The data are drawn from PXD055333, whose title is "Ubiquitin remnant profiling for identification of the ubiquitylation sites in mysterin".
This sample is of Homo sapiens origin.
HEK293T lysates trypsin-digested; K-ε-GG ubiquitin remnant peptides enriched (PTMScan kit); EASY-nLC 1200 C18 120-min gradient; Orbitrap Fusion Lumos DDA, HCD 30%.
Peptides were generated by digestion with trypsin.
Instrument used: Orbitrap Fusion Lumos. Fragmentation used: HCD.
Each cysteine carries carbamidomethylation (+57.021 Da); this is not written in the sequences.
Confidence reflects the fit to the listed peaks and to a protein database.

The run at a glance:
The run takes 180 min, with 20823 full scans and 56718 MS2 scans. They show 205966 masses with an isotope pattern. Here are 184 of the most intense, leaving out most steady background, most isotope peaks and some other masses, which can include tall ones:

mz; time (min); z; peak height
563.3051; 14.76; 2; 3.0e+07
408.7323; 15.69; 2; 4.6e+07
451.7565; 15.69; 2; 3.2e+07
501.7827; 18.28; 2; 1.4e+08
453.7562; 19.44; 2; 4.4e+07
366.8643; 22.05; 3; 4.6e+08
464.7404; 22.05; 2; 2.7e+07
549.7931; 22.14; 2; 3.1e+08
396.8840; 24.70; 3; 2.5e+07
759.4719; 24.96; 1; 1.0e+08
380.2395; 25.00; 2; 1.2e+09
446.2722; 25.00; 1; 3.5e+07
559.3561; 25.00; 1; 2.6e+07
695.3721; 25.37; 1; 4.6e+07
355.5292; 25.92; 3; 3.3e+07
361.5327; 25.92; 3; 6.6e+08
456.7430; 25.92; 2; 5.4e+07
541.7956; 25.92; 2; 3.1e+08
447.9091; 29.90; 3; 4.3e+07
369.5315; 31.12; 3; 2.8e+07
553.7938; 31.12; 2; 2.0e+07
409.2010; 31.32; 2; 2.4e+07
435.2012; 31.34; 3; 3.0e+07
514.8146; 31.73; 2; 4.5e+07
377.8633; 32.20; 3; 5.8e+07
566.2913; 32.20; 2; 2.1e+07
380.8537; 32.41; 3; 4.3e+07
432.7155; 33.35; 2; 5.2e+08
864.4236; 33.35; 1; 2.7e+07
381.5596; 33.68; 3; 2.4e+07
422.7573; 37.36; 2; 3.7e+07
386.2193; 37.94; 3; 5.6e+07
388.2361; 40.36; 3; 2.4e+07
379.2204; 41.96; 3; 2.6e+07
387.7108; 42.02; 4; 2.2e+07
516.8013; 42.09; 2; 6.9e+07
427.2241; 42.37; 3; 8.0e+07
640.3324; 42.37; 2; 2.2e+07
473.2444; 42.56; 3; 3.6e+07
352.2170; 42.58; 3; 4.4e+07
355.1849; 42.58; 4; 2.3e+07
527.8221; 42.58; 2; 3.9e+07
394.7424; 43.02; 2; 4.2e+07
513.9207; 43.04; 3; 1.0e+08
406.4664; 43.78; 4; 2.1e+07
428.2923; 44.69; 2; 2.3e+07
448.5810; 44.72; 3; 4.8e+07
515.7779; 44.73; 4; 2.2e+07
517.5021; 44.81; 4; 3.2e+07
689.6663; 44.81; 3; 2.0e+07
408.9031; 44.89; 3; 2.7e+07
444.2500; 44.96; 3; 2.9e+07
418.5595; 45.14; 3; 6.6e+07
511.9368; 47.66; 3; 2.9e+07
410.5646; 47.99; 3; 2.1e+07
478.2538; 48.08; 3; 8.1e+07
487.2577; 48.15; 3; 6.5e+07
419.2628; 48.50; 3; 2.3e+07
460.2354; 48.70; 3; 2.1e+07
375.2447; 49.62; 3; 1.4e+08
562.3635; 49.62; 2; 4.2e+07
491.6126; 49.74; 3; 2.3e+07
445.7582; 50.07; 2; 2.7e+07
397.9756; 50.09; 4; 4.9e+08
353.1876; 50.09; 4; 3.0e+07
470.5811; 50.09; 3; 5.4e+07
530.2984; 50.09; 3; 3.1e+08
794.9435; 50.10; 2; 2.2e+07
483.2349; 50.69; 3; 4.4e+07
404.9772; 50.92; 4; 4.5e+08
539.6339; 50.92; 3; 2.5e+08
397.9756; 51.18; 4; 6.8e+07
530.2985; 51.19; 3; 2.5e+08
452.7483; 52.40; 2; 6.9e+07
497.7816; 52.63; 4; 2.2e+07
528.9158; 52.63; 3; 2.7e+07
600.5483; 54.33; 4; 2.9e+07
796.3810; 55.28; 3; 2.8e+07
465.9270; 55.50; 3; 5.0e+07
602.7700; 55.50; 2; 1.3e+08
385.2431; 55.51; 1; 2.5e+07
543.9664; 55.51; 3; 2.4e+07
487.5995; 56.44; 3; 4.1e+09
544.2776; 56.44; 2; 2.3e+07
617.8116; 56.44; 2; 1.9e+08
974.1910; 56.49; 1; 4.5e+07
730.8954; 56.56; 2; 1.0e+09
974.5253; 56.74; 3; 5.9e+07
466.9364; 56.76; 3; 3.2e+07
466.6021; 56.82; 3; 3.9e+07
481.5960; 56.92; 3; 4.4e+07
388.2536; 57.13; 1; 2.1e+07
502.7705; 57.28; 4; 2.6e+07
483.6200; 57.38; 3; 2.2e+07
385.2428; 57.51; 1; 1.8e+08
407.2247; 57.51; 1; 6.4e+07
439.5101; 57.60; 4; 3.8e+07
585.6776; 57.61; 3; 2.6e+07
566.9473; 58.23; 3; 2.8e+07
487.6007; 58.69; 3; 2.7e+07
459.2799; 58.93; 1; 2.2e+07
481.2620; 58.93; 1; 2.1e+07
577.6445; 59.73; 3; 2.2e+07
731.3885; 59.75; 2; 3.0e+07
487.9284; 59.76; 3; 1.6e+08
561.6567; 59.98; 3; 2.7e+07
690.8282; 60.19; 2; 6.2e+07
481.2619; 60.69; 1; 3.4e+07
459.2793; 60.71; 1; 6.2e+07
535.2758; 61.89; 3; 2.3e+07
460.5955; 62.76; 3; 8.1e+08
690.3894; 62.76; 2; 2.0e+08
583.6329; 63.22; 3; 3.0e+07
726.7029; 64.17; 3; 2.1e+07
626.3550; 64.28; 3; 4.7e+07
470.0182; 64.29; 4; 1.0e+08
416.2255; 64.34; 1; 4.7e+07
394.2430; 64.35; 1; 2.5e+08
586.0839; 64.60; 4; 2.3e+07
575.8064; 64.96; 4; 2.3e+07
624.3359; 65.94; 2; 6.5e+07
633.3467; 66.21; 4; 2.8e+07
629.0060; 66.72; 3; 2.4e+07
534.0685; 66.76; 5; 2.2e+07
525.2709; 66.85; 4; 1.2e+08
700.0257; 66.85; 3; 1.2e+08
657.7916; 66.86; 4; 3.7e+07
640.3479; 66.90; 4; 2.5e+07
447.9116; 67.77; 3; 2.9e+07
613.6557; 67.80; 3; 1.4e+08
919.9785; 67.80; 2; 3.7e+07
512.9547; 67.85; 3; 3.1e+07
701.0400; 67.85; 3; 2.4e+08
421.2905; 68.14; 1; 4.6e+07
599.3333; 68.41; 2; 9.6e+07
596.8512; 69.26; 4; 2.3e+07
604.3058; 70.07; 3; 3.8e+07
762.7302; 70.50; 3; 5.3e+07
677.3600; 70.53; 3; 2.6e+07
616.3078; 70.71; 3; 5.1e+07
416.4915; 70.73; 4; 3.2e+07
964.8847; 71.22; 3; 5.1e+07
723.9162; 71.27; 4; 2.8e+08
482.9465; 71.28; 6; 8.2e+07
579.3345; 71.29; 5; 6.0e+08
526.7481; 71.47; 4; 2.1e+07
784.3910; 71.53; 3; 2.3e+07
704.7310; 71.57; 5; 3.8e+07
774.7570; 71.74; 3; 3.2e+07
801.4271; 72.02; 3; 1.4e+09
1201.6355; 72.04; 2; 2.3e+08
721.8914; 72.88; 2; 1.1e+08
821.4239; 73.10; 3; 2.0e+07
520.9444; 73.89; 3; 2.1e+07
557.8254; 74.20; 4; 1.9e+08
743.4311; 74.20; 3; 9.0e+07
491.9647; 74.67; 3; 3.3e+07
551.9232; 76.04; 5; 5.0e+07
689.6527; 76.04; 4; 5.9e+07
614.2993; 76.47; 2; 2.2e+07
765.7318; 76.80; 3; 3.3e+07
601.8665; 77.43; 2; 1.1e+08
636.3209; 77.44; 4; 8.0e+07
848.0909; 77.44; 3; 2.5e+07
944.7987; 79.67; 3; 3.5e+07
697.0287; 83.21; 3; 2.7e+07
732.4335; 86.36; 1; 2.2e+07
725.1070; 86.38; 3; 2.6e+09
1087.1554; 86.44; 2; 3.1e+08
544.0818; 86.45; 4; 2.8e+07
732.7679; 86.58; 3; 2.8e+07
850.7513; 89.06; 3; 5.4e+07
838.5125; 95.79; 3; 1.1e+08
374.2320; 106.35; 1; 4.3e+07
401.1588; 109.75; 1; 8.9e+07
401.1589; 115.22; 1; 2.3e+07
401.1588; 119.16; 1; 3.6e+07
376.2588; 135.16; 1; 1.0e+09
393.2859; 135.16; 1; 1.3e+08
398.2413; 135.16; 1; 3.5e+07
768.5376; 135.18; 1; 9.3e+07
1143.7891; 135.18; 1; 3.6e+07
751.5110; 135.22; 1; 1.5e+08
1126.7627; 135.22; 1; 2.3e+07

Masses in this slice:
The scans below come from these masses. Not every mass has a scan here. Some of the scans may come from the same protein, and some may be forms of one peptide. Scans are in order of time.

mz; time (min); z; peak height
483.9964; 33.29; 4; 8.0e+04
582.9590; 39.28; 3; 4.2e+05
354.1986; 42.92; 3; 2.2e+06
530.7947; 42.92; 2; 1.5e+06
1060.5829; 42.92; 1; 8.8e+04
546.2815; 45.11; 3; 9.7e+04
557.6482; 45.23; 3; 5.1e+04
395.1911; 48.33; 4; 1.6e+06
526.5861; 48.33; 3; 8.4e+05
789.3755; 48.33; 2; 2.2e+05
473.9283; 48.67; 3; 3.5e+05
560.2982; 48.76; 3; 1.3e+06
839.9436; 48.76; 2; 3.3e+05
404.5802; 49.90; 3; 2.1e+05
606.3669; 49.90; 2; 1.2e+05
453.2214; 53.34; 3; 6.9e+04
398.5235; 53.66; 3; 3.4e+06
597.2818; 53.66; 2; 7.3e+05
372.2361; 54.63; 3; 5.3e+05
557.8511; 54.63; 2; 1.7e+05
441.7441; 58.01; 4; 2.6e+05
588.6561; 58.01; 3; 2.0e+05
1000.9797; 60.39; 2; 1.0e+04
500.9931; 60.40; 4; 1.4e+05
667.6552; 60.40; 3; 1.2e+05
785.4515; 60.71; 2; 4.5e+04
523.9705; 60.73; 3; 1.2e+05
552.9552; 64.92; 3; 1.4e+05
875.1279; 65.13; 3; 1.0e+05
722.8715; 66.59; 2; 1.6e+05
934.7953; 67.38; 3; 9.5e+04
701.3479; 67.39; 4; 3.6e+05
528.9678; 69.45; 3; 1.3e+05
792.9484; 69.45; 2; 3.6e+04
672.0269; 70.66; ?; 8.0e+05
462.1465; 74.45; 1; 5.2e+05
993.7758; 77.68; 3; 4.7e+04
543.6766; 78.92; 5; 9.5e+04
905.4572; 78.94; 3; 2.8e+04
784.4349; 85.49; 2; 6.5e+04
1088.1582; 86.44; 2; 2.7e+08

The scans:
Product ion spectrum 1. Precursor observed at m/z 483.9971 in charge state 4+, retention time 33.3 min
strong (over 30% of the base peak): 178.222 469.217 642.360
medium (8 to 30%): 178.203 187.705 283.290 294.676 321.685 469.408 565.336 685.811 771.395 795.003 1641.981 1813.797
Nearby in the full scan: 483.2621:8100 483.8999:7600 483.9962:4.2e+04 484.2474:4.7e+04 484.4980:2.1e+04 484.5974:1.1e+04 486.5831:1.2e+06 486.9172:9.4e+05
Shortlist:
1. RRGEEGHDPKEPEQLR 0.60
2. none of these 0.40
Peaks accounted for: 321.69 = y5^2; 469.22 = b8^2; 642.36 = y5; 771.40 = y6

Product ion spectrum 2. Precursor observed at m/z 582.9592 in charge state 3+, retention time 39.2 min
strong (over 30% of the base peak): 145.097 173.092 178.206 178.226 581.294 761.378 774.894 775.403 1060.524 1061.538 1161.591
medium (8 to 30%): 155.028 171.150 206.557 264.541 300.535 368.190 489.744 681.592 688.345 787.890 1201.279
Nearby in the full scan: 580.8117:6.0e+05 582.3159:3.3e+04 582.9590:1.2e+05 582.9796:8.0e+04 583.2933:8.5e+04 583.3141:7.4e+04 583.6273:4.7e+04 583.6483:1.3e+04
Shortlist:
1. TAEAGGVTGK[GG]GQDGIGSK 0.60
2. none of these 0.40
Peaks accounted for: 145.10 = a2; 173.09 = b2; 581.29 = y11^2; 761.38 = y8; 787.89 = y16^2; 1060.52 = y10; 1161.59 = y11

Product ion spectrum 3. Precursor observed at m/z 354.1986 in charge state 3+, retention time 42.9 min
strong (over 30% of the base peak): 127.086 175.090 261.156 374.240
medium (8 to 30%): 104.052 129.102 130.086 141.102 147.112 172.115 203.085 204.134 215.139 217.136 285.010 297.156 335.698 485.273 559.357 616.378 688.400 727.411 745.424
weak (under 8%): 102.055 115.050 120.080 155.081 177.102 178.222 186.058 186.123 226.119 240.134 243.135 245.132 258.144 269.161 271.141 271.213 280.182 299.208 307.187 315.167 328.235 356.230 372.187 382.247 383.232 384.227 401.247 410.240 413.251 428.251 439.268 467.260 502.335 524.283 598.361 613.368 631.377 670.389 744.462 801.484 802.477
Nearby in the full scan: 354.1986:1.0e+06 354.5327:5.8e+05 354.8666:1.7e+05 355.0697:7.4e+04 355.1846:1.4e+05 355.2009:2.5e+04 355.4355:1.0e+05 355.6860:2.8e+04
Shortlist:
1. AMIEK[GG]LGGK 0.99
Peaks accounted for: 102.06 = E immonium; 104.05 = M immonium; 129.10 = y1-H2O; 130.09 = y1-NH3; 147.11 = y1; 175.09 = a2; 186.12 = y2-H2O; 203.09 = b2; 204.13 = y2; 261.16 = y3; 356.23 = y4-H2O; 374.24 = y4; 413.25 = int K[GG]LG; 467.26 = int IEK[GG]-H2O; 485.27 = int IEK[GG]; 616.38 = y5; 727.41 = y6-H2O; 745.42 = y6

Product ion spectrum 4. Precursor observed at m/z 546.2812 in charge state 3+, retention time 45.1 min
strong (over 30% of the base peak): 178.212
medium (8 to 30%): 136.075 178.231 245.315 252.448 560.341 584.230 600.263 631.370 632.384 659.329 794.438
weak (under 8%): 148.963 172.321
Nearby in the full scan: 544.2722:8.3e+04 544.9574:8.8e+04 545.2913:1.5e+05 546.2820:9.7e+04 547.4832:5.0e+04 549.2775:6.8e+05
Shortlist:
1. QGDTQAK[GG]YAVNSIK 0.60
2. none of these 0.40
Peaks accounted for: 136.08 = Y immonium; 560.34 = y5; 584.23 = b6-NH3; 631.37 = y6; 794.44 = y7

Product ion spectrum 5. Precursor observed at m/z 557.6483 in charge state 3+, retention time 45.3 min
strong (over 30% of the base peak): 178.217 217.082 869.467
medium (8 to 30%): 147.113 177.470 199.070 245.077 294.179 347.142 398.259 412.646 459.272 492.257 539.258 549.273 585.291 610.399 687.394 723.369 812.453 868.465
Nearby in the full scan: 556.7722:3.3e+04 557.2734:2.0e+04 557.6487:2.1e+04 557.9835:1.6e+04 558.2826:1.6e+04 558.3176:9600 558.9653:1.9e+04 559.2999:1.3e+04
Shortlist: unidentified

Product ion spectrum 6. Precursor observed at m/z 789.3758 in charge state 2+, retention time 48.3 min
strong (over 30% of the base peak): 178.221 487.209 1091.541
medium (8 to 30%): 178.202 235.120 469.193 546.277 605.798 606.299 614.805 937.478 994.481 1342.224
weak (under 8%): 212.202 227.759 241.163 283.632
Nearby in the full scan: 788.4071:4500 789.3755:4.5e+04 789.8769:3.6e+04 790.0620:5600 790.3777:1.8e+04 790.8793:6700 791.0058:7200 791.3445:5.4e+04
Shortlist:
1. WYHPGCFVK[GG]NR 0.90
Peaks accounted for: 235.12 = int HP; 469.19 = b3-H2O; 487.21 = b3; 546.28 = y8^2; 606.30 = y9-NH3^2; 614.81 = y9^2; 937.48 = y6; 994.48 = y7; 1091.54 = y8

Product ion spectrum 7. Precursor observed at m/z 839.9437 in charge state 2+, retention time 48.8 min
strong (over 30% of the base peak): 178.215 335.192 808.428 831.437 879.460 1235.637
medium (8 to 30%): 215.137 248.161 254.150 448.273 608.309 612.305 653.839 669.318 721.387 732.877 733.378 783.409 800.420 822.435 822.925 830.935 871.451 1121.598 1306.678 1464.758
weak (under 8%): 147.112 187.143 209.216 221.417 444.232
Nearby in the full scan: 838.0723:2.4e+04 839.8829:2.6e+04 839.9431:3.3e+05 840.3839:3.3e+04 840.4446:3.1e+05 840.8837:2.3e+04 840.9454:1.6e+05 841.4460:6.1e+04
Shortlist:
1. LTGTANK[GG]ASLCISTK 0.99
Peaks accounted for: 147.11 = y1; 187.14 = a2; 215.14 = b2; 248.16 = y2; 254.15 = b3-H2O; 335.19 = y3; 448.27 = y4; 608.31 = y5; 653.84 = y11^2; 721.39 = y6; 732.88 = y13^2; 733.38 = y13^2 M+1; 783.41 = y14^2; 800.42 = b7; 808.43 = y7; 830.94 = precursor-H2O^2; 831.44 = precursor-NH3^2; 871.45 = b8; 879.46 = y8; 1121.60 = y9; 1235.64 = y10; 1306.68 = y11; 1464.76 = y13

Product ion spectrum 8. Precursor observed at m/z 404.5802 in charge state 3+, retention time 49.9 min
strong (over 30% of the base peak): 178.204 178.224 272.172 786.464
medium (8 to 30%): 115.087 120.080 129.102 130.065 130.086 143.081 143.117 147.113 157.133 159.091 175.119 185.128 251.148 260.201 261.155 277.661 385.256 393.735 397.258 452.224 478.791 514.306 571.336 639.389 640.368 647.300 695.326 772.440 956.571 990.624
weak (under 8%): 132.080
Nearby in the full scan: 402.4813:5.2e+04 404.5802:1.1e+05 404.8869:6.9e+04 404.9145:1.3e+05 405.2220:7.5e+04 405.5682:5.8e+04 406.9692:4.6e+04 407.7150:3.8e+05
Shortlist:
1. IAAGIFK[GG]HLK 0.99
Peaks accounted for: 120.08 = F immonium; 129.10 = y1-H2O; 130.09 = y1-NH3; 147.11 = y1; 157.13 = a2; 185.13 = b2; 260.20 = y2; 393.74 = y5^2; 397.26 = y3; 478.79 = y7^2; 514.31 = y8^2; 639.39 = y4; 786.46 = y5; 956.57 = y7

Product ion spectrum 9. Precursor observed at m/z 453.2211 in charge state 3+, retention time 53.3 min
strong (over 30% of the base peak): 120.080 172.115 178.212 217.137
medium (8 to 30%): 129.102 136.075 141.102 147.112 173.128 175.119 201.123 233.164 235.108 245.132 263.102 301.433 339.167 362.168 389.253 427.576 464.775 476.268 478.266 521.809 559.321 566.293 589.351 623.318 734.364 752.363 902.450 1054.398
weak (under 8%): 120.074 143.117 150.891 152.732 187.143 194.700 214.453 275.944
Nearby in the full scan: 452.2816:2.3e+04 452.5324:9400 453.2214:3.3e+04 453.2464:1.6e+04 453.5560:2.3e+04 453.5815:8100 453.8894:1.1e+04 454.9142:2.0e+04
Shortlist:
1. MIFDVESM[Oxidation]K[GG]K 0.98
Peaks accounted for: 120.08 = F immonium; 129.10 = y1-H2O; 147.11 = y1; 217.14 = a2; 245.13 = b2; 362.17 = int FDV; 389.25 = y2; 559.32 = y4-CH4SO; 623.32 = y4; 734.36 = y5-H2O; 752.36 = y5

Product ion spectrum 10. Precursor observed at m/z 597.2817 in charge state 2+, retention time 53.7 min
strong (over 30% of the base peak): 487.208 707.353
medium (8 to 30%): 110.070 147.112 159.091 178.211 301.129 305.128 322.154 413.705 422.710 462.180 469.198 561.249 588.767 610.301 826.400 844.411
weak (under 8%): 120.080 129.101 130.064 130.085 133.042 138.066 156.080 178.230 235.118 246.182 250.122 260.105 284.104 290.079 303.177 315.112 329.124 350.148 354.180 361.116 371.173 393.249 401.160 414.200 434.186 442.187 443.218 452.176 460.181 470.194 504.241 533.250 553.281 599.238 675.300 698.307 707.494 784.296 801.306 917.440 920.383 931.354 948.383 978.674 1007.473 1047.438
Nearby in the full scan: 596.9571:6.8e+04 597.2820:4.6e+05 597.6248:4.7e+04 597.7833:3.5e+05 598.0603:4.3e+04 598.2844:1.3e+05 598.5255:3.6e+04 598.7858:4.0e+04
Relative to scan 6, this peptide measures about 384.19 Da lighter. The peaks in common include that scan's b3. Shifted by that mass, divided by the ion's charge: that scan's y6 to 553.28 (y4 here), y7 to 610.30 (y5 here), y8 to 707.35 (y6 here), y8^2 to 354.18 (y6^2 here), y9^2 to 422.71 (y7^2 here).
Shortlist:
1. WYHPGCFVK 0.99
Peaks accounted for: 110.07 = H immonium; 120.08 = F immonium; 129.10 = y1-H2O; 130.09 = y1-NH3; 133.04 = C(cam) immonium; 147.11 = y1; 159.09 = W immonium; 235.12 = int HP; 246.18 = y2; 301.13 = int YH; 315.11 = int PGC; 322.15 = a2; 350.15 = b2; 354.18 = y6^2; 393.25 = y3; 401.16 = b6^2; 414.20 = y7-NH3^2; 422.71 = y7^2; 462.18 = int PGCF; 469.20 = b3-H2O; 487.21 = b3; 504.24 = y8^2; 553.28 = y4; 561.25 = int PGCFV; 588.77 = precursor-NH3^2; 610.30 = y5; 707.35 = y6; 801.31 = b6; 844.41 = y7; 920.38 = a7; 948.38 = b7; 1007.47 = y8

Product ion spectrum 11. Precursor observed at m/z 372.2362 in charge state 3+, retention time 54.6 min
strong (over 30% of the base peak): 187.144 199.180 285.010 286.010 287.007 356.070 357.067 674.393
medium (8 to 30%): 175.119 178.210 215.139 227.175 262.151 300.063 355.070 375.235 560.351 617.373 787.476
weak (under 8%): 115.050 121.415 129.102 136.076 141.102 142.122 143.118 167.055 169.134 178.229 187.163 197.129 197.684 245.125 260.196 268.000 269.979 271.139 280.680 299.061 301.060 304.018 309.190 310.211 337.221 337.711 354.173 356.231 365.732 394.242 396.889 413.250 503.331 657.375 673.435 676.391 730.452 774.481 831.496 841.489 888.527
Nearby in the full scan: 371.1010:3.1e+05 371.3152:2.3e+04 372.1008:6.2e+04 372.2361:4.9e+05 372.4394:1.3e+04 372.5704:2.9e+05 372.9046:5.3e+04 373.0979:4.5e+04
Shortlist:
1. ILTLGK[GG]LSR 0.99
Peaks accounted for: 175.12 = y1; 199.18 = a2; 227.18 = b2; 245.13 = y2-NH3; 262.15 = y2; 309.19 = y4^2; 310.21 = b3-H2O; 375.24 = y3; 394.24 = y6^2; 413.25 = int LGK[GG]; 617.37 = y4; 674.39 = y5; 787.48 = y6; 888.53 = y7

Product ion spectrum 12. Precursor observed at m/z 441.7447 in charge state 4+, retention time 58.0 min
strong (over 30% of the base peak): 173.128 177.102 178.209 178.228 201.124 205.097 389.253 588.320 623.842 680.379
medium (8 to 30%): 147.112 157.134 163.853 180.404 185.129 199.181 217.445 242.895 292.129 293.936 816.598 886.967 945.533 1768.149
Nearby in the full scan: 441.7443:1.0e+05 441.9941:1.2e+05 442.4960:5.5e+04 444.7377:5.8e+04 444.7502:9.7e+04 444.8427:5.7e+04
Shortlist:
1. GFSLLATEDKEALK[GG]K 0.95
Peaks accounted for: 147.11 = y1; 157.13 = int LA-CO; 173.13 = int SL-CO; 177.10 = a2; 185.13 = int LA; 201.12 = int SL; 205.10 = b2; 292.13 = b3; 389.25 = y2; 588.32 = y9^2; 623.84 = y10^2; 680.38 = y11^2; 945.53 = y7

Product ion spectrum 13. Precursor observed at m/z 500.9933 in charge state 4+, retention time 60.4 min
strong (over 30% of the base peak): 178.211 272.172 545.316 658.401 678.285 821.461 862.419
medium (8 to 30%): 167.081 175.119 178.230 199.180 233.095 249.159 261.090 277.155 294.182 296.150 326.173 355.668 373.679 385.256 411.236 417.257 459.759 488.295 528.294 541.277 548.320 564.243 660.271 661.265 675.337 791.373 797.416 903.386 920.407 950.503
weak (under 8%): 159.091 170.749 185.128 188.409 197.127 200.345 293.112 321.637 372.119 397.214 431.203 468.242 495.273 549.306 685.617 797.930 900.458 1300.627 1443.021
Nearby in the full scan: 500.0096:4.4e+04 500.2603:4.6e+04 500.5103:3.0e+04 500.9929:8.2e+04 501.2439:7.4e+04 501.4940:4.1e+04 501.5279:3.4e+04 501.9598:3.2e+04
Shortlist:
1. ERYDNLEMEYLQK[GG]R 0.99
Peaks accounted for: 175.12 = y1; 233.10 = int EM-CO; 249.16 = int YL-CO; 261.09 = int EM; 277.16 = int YL; 293.11 = int EY; 411.24 = y5^2; 417.26 = y2; 431.20 = b3-H2O; 528.29 = y3-NH3; 541.28 = y7^2; 545.32 = y3; 564.24 = b4; 658.40 = y4; 660.27 = b5-H2O; 661.27 = b5-NH3; 678.29 = b5; 791.37 = b6; 821.46 = y5; 903.39 = b7-NH3; 920.41 = b7; 950.50 = y6

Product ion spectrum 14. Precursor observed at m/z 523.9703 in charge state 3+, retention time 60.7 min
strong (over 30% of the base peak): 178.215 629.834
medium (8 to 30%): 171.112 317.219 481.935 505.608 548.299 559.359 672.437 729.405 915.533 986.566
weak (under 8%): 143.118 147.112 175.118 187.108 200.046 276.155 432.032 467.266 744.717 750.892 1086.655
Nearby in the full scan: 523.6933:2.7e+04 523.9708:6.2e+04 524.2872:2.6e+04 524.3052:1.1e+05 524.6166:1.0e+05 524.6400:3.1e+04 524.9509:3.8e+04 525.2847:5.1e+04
Shortlist:
1. LGQSVVADQLK[GG]GLK 0.99
Peaks accounted for: 143.12 = a2; 147.11 = y1; 171.11 = b2; 317.22 = y3; 467.27 = b5-H2O; 559.36 = y4; 672.44 = y5; 915.53 = y7; 986.57 = y8

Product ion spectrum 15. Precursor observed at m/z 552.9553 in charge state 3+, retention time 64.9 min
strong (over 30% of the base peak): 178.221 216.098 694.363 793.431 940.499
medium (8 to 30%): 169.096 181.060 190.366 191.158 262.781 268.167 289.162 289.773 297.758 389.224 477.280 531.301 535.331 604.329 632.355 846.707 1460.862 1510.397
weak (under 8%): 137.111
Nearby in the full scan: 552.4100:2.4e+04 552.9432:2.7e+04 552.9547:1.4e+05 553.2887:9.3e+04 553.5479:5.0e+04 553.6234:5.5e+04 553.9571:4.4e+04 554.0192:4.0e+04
Shortlist:
1. SQFSPAVFVYK[GG]GGR 0.99
Peaks accounted for: 169.10 = int PA; 216.10 = b2; 268.17 = int PAV; 289.16 = y3; 531.30 = y4; 604.33 = y10^2; 694.36 = y5; 793.43 = y6; 940.50 = y7

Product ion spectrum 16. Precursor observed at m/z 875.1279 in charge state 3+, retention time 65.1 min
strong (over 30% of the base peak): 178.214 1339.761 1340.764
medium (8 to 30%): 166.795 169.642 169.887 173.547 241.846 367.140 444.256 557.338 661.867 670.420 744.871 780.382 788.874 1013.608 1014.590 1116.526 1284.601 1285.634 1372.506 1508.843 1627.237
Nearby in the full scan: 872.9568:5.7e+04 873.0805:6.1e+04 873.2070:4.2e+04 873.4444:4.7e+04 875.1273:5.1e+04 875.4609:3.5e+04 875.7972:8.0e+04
Shortlist:
1. GDKADK[GG]ASASAPAPASATEILLTPAR 0.35
2. GDK[GG]ADKASASAPAPASATEILLTPAR 0.25
3. none of these 0.40
The fragments leave the site open.
Fragments explained for the first candidate: 444.26 = y4; 557.34 = y5; 661.87 = y13-NH3^2; 670.42 = y6; 1013.61 = y9; 1116.53 = b11; 1284.60 = b13; 1339.76 = y13; 1340.76 = y13 M+1

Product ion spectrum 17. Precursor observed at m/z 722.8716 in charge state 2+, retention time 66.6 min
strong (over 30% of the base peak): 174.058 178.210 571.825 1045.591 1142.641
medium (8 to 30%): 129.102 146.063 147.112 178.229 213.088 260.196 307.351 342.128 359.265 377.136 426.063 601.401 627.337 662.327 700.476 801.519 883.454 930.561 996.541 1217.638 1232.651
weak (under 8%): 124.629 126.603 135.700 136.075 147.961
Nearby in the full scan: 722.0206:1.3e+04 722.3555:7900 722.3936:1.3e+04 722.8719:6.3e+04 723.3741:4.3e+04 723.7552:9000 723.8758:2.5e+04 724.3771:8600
Shortlist:
1. [Gln->pyro-Glu]-QTMEELK[GG]DLLK 0.50
2. none of these 0.50
Peaks accounted for: 129.10 = y1-H2O; 147.11 = y1; 213.09 = b2; 260.20 = y2; 1232.65 = y9

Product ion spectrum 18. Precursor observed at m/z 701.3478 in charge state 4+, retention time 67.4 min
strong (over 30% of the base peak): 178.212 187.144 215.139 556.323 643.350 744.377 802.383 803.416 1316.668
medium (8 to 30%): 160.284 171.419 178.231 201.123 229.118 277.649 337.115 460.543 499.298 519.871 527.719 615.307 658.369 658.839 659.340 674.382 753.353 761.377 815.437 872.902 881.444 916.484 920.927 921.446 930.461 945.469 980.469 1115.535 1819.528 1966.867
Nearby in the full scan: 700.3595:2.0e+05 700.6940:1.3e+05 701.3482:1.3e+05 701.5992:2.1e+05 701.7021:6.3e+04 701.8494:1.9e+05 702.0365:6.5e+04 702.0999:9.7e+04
Shortlist:
1. REESLEK[GG]EPEYVPWTATSGPGGIR 0.90
Peaks accounted for: 499.30 = y5; 556.32 = y6; 615.31 = b5; 643.35 = y7; 802.38 = b12^2; 815.44 = y9; 916.48 = y10; 1115.54 = b8

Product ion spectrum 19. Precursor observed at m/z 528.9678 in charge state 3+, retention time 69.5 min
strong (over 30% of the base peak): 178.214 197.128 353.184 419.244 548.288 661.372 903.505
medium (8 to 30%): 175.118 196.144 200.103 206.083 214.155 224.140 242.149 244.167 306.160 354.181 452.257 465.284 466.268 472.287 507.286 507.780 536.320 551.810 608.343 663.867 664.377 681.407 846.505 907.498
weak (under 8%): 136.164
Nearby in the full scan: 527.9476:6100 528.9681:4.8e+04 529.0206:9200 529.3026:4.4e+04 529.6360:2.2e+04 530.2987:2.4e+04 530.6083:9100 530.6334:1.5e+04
Shortlist:
1. QIQLAQK[GG]LEIMR 0.99
Peaks accounted for: 175.12 = y1; 200.10 = int AQ; 214.16 = a2; 224.14 = b2-H2O; 242.15 = b2; 306.16 = y2; 353.18 = b3-NH3; 419.24 = y3; 452.26 = y6^2; 465.28 = b4-H2O; 466.27 = b4-NH3; 507.29 = y7-H2O^2; 507.78 = y7-NH3^2; 536.32 = b5-H2O; 548.29 = y4; 551.81 = y8^2; 608.34 = y9^2; 661.37 = y5; 663.87 = y10-NH3^2; 664.38 = b6-H2O; 903.51 = y6; 907.50 = b7-NH3

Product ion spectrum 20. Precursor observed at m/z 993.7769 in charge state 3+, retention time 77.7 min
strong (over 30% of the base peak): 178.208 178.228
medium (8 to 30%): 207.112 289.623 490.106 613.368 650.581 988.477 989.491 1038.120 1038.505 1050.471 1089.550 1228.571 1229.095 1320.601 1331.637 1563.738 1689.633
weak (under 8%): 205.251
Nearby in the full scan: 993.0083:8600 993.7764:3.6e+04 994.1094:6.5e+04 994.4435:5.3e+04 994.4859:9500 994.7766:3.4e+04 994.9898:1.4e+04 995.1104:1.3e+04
Shortlist:
1. AYCEGCYVATLEK[GG]CATCSQPILDR 0.90
Peaks accounted for: 207.11 = a2; 613.37 = y5; 988.48 = y8; 1038.51 = y17^2; 1089.55 = y9; 1228.57 = y20^2; 1320.60 = y11

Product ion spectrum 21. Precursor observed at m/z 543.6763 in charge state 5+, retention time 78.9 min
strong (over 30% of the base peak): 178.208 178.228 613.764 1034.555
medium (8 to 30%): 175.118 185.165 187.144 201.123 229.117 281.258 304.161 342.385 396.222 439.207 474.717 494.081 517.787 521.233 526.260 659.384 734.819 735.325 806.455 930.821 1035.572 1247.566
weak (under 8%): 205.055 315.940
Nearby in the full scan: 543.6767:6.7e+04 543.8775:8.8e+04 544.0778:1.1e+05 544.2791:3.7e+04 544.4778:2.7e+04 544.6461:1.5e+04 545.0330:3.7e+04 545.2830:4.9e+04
Shortlist:
1. NTHATTHNAYDLEVIDIFK[GG]IER 0.90
Peaks accounted for: 175.12 = y1; 304.16 = y2; 439.21 = b8^2; 474.72 = b9^2; 517.79 = y7^2; 613.76 = b11^2; 659.38 = y4; 734.82 = b13^2; 735.33 = b13^2 M+1; 806.46 = y5; 1034.56 = y7

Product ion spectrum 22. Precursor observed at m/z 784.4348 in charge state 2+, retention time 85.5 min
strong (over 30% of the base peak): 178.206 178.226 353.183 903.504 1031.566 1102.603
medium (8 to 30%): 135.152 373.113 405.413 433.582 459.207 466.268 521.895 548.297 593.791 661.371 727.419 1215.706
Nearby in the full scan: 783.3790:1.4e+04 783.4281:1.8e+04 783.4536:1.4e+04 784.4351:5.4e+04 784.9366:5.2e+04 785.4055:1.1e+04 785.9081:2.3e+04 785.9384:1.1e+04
Against scan 19, the neutral mass is about 17.03 Da lighter. Recurring here: scan 19's y4, y5 and y6.
Shortlist:
1. [Gln->pyro-Glu]-QIQLAQK[GG]LEIMR 0.99
Peaks accounted for: 353.18 = b3; 466.27 = b4; 548.30 = y4; 661.37 = y5; 903.50 = y6; 1031.57 = y7; 1102.60 = y8; 1215.71 = y9

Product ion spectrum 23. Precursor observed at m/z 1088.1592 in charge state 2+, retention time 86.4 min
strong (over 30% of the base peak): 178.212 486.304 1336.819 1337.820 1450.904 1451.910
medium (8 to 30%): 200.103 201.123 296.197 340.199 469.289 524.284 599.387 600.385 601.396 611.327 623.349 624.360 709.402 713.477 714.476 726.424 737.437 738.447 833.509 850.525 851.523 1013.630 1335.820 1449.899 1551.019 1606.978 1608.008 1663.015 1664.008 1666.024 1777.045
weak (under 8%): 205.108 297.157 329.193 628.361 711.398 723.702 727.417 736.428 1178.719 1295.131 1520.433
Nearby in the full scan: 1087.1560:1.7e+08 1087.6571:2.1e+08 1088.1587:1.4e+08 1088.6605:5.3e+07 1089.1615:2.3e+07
Shortlist:
1. LGRLGASARLHVETVKIIK[GG] 0.25
2. LGRLGASARLHVETVK[GG]IIK 0.20
3. none of these 0.55
The fragments leave the site open.
Fragments explained for the first candidate: 709.40 = b8-NH3; 714.48 = y5; 726.42 = b8; 1449.90 = y11

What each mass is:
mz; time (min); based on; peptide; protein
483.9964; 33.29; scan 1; RRGEEGHDPKEPEQLR (uncertain); HNRNPA3, if the peptide is right
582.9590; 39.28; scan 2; TAEAGGVTGK[GG]GQDGIGSK (uncertain); PARP1, if the peptide is right
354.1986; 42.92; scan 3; AMIEK[GG]LGGK; PARP1
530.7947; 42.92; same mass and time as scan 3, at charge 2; AMIEK[GG]LGGK; PARP1
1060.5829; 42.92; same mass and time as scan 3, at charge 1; AMIEK[GG]LGGK; PARP1
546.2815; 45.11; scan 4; QGDTQAK[GG]YAVNSIK (uncertain); HGS, if the peptide is right
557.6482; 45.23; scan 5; not assigned; -
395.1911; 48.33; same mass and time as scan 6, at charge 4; WYHPGCFVK[GG]NR; PARP1
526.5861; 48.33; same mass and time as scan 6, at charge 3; WYHPGCFVK[GG]NR; PARP1
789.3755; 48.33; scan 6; WYHPGCFVK[GG]NR; PARP1
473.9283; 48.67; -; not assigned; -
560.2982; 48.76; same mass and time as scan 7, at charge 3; LTGTANK[GG]ASLCISTK; PARP1
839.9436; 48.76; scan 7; LTGTANK[GG]ASLCISTK; PARP1
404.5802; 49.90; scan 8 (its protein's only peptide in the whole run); IAAGIFK[GG]HLK; BROX (rests on one peptide)
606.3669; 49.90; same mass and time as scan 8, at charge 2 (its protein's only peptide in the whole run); IAAGIFK[GG]HLK; BROX (rests on one peptide)
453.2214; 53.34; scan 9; MIFDVESM[Oxidation]K[GG]K; PARP1
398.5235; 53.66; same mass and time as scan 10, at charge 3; WYHPGCFVK; PARP1
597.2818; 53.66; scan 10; WYHPGCFVK; PARP1
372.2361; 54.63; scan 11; ILTLGK[GG]LSR; PARP1
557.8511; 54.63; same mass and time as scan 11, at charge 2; ILTLGK[GG]LSR; PARP1
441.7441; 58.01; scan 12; GFSLLATEDKEALK[GG]K; PARP1
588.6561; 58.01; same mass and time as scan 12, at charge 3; GFSLLATEDKEALK[GG]K; PARP1
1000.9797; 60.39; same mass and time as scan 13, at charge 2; ERYDNLEMEYLQK[GG]R; NUP133
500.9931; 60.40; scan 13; ERYDNLEMEYLQK[GG]R; NUP133
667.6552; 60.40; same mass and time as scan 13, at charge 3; ERYDNLEMEYLQK[GG]R; NUP133
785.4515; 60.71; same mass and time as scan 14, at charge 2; LGQSVVADQLK[GG]GLK; ADCY9
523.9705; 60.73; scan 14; LGQSVVADQLK[GG]GLK; ADCY9
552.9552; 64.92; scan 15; SQFSPAVFVYK[GG]GGR; BTN2A1 (or a close relative)
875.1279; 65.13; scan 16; GDKADK[GG]ASASAPAPASATEILLTPAR (only a guess); ITM2C, if the peptide is right
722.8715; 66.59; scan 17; [Gln->pyro-Glu]-QTMEELK[GG]DLLK (uncertain); HGS, if the peptide is right
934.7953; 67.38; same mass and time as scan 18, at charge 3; REESLEK[GG]EPEYVPWTATSGPGGIR; NUP133
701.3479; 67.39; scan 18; REESLEK[GG]EPEYVPWTATSGPGGIR; NUP133
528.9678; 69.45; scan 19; QIQLAQK[GG]LEIMR; HGS
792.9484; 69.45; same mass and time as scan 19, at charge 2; QIQLAQK[GG]LEIMR; HGS
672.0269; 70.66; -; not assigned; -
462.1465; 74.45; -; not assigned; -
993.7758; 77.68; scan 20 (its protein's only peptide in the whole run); AYCEGCYVATLEK[GG]CATCSQPILDR; TRIP6 (rests on one peptide)
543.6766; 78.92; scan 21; NTHATTHNAYDLEVIDIFK[GG]IER; PARP1
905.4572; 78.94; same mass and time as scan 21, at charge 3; NTHATTHNAYDLEVIDIFK[GG]IER; PARP1
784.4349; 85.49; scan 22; [Gln->pyro-Glu]-QIQLAQK[GG]LEIMR; HGS
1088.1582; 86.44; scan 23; LGRLGASARLHVETVKIIK[GG] (only a guess); TTN, if the peptide is right

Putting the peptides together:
- Scans 3, 6, 7, 9, 10, 11, 12 and 21: 8 peptides of Poly [ADP-ribose] polymerase 1 (PARP1, P09874). These scans cover residues 157-167, 183-197, 395-403, 410-433, 675-684 and 820-841 of its 1014 residues. Scan 2 may belong here too.
- Scans 13 and 18: 2 peptides of Nuclear pore complex protein Nup133 (NUP133, Q8WUM0). These scans cover residues 752-775 and 830-843 of its 1156 residues.